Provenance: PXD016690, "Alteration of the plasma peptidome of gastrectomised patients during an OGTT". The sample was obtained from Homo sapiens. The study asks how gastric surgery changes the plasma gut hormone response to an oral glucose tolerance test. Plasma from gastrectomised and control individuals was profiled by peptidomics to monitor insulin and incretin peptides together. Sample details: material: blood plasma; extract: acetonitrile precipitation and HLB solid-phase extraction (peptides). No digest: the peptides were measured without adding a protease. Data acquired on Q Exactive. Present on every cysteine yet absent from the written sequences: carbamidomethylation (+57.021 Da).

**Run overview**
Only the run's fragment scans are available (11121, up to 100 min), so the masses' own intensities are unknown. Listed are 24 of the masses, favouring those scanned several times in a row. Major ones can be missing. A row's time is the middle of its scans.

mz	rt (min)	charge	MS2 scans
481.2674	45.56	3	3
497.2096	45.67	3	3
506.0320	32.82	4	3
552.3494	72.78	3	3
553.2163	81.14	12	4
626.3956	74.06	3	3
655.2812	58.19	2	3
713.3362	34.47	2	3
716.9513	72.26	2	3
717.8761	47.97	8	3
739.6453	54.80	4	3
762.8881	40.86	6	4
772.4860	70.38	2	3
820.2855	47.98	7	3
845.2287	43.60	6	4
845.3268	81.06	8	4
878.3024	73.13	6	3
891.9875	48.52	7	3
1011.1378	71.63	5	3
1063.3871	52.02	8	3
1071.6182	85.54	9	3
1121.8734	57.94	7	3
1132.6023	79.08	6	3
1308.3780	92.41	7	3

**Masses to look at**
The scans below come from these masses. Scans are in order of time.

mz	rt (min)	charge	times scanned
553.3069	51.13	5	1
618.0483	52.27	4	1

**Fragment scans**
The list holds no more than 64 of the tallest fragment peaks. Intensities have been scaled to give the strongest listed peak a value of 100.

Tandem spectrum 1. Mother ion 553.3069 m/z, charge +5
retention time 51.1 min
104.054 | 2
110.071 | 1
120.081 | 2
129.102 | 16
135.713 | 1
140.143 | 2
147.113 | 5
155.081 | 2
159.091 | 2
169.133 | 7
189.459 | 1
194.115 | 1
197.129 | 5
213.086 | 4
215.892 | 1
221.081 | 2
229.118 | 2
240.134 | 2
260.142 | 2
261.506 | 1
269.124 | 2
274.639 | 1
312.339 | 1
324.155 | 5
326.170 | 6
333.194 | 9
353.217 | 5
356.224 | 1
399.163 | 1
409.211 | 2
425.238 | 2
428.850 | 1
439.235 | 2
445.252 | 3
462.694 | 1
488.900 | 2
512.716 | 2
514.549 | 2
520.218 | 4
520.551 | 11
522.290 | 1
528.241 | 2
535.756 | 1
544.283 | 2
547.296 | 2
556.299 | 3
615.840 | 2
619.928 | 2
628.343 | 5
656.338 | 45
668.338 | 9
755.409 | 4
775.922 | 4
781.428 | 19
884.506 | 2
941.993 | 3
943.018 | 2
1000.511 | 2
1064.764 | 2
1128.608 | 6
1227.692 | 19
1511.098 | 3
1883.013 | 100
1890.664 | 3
Ions assigned:
  104.054 imm. M
  120.081 imm. F
  129.102 y1-H2O
  147.113 y1
  155.081 int PG
  159.091 imm. W
  169.133 int PV-CO
  197.129 int PV
  213.086 int PD
  229.118 int DL
  260.142 b2
  269.124 int PGN
  324.155 int PPE
  326.170 int PDL
  333.194 y2
  409.211 int PVPD
  425.238 int VPDL
  439.235 b4-NH3
  522.290 int PVPDL
  544.283 int PGNFK
  628.343 y16^3+
  656.338 y5
  668.338 b6
  755.409 y6
  781.428 b7
  1883.013 y16
Leading candidate: MKPVPDLVPGNFKSQLQKVPPEWK
Confidence: probable
Lower-ranked matches: none found

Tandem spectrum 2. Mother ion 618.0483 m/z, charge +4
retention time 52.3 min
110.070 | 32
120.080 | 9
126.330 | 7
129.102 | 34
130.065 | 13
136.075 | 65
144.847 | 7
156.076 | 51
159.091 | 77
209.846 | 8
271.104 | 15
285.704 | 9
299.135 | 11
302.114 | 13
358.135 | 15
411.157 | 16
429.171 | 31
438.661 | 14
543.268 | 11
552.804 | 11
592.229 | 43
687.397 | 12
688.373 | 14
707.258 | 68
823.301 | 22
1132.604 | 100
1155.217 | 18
Ions assigned:
  110.070 imm. H
  136.075 imm. Y
  156.076 y1
  159.091 imm. W
  271.104 y2
  302.114 int WD
  358.135 y3
  411.157 y4-H2O
  429.171 y4
  592.229 y5
  707.258 y6
  1132.604 b9
Leading candidate: KEKHYYIGIIETTWDYASDH
Confidence: probable
Lower-ranked matches: none found

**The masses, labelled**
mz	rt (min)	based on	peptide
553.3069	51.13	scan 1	MKPVPDLVPGNFKSQLQKVPPEWK
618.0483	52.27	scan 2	KEKHYYIGIIETTWDYASDH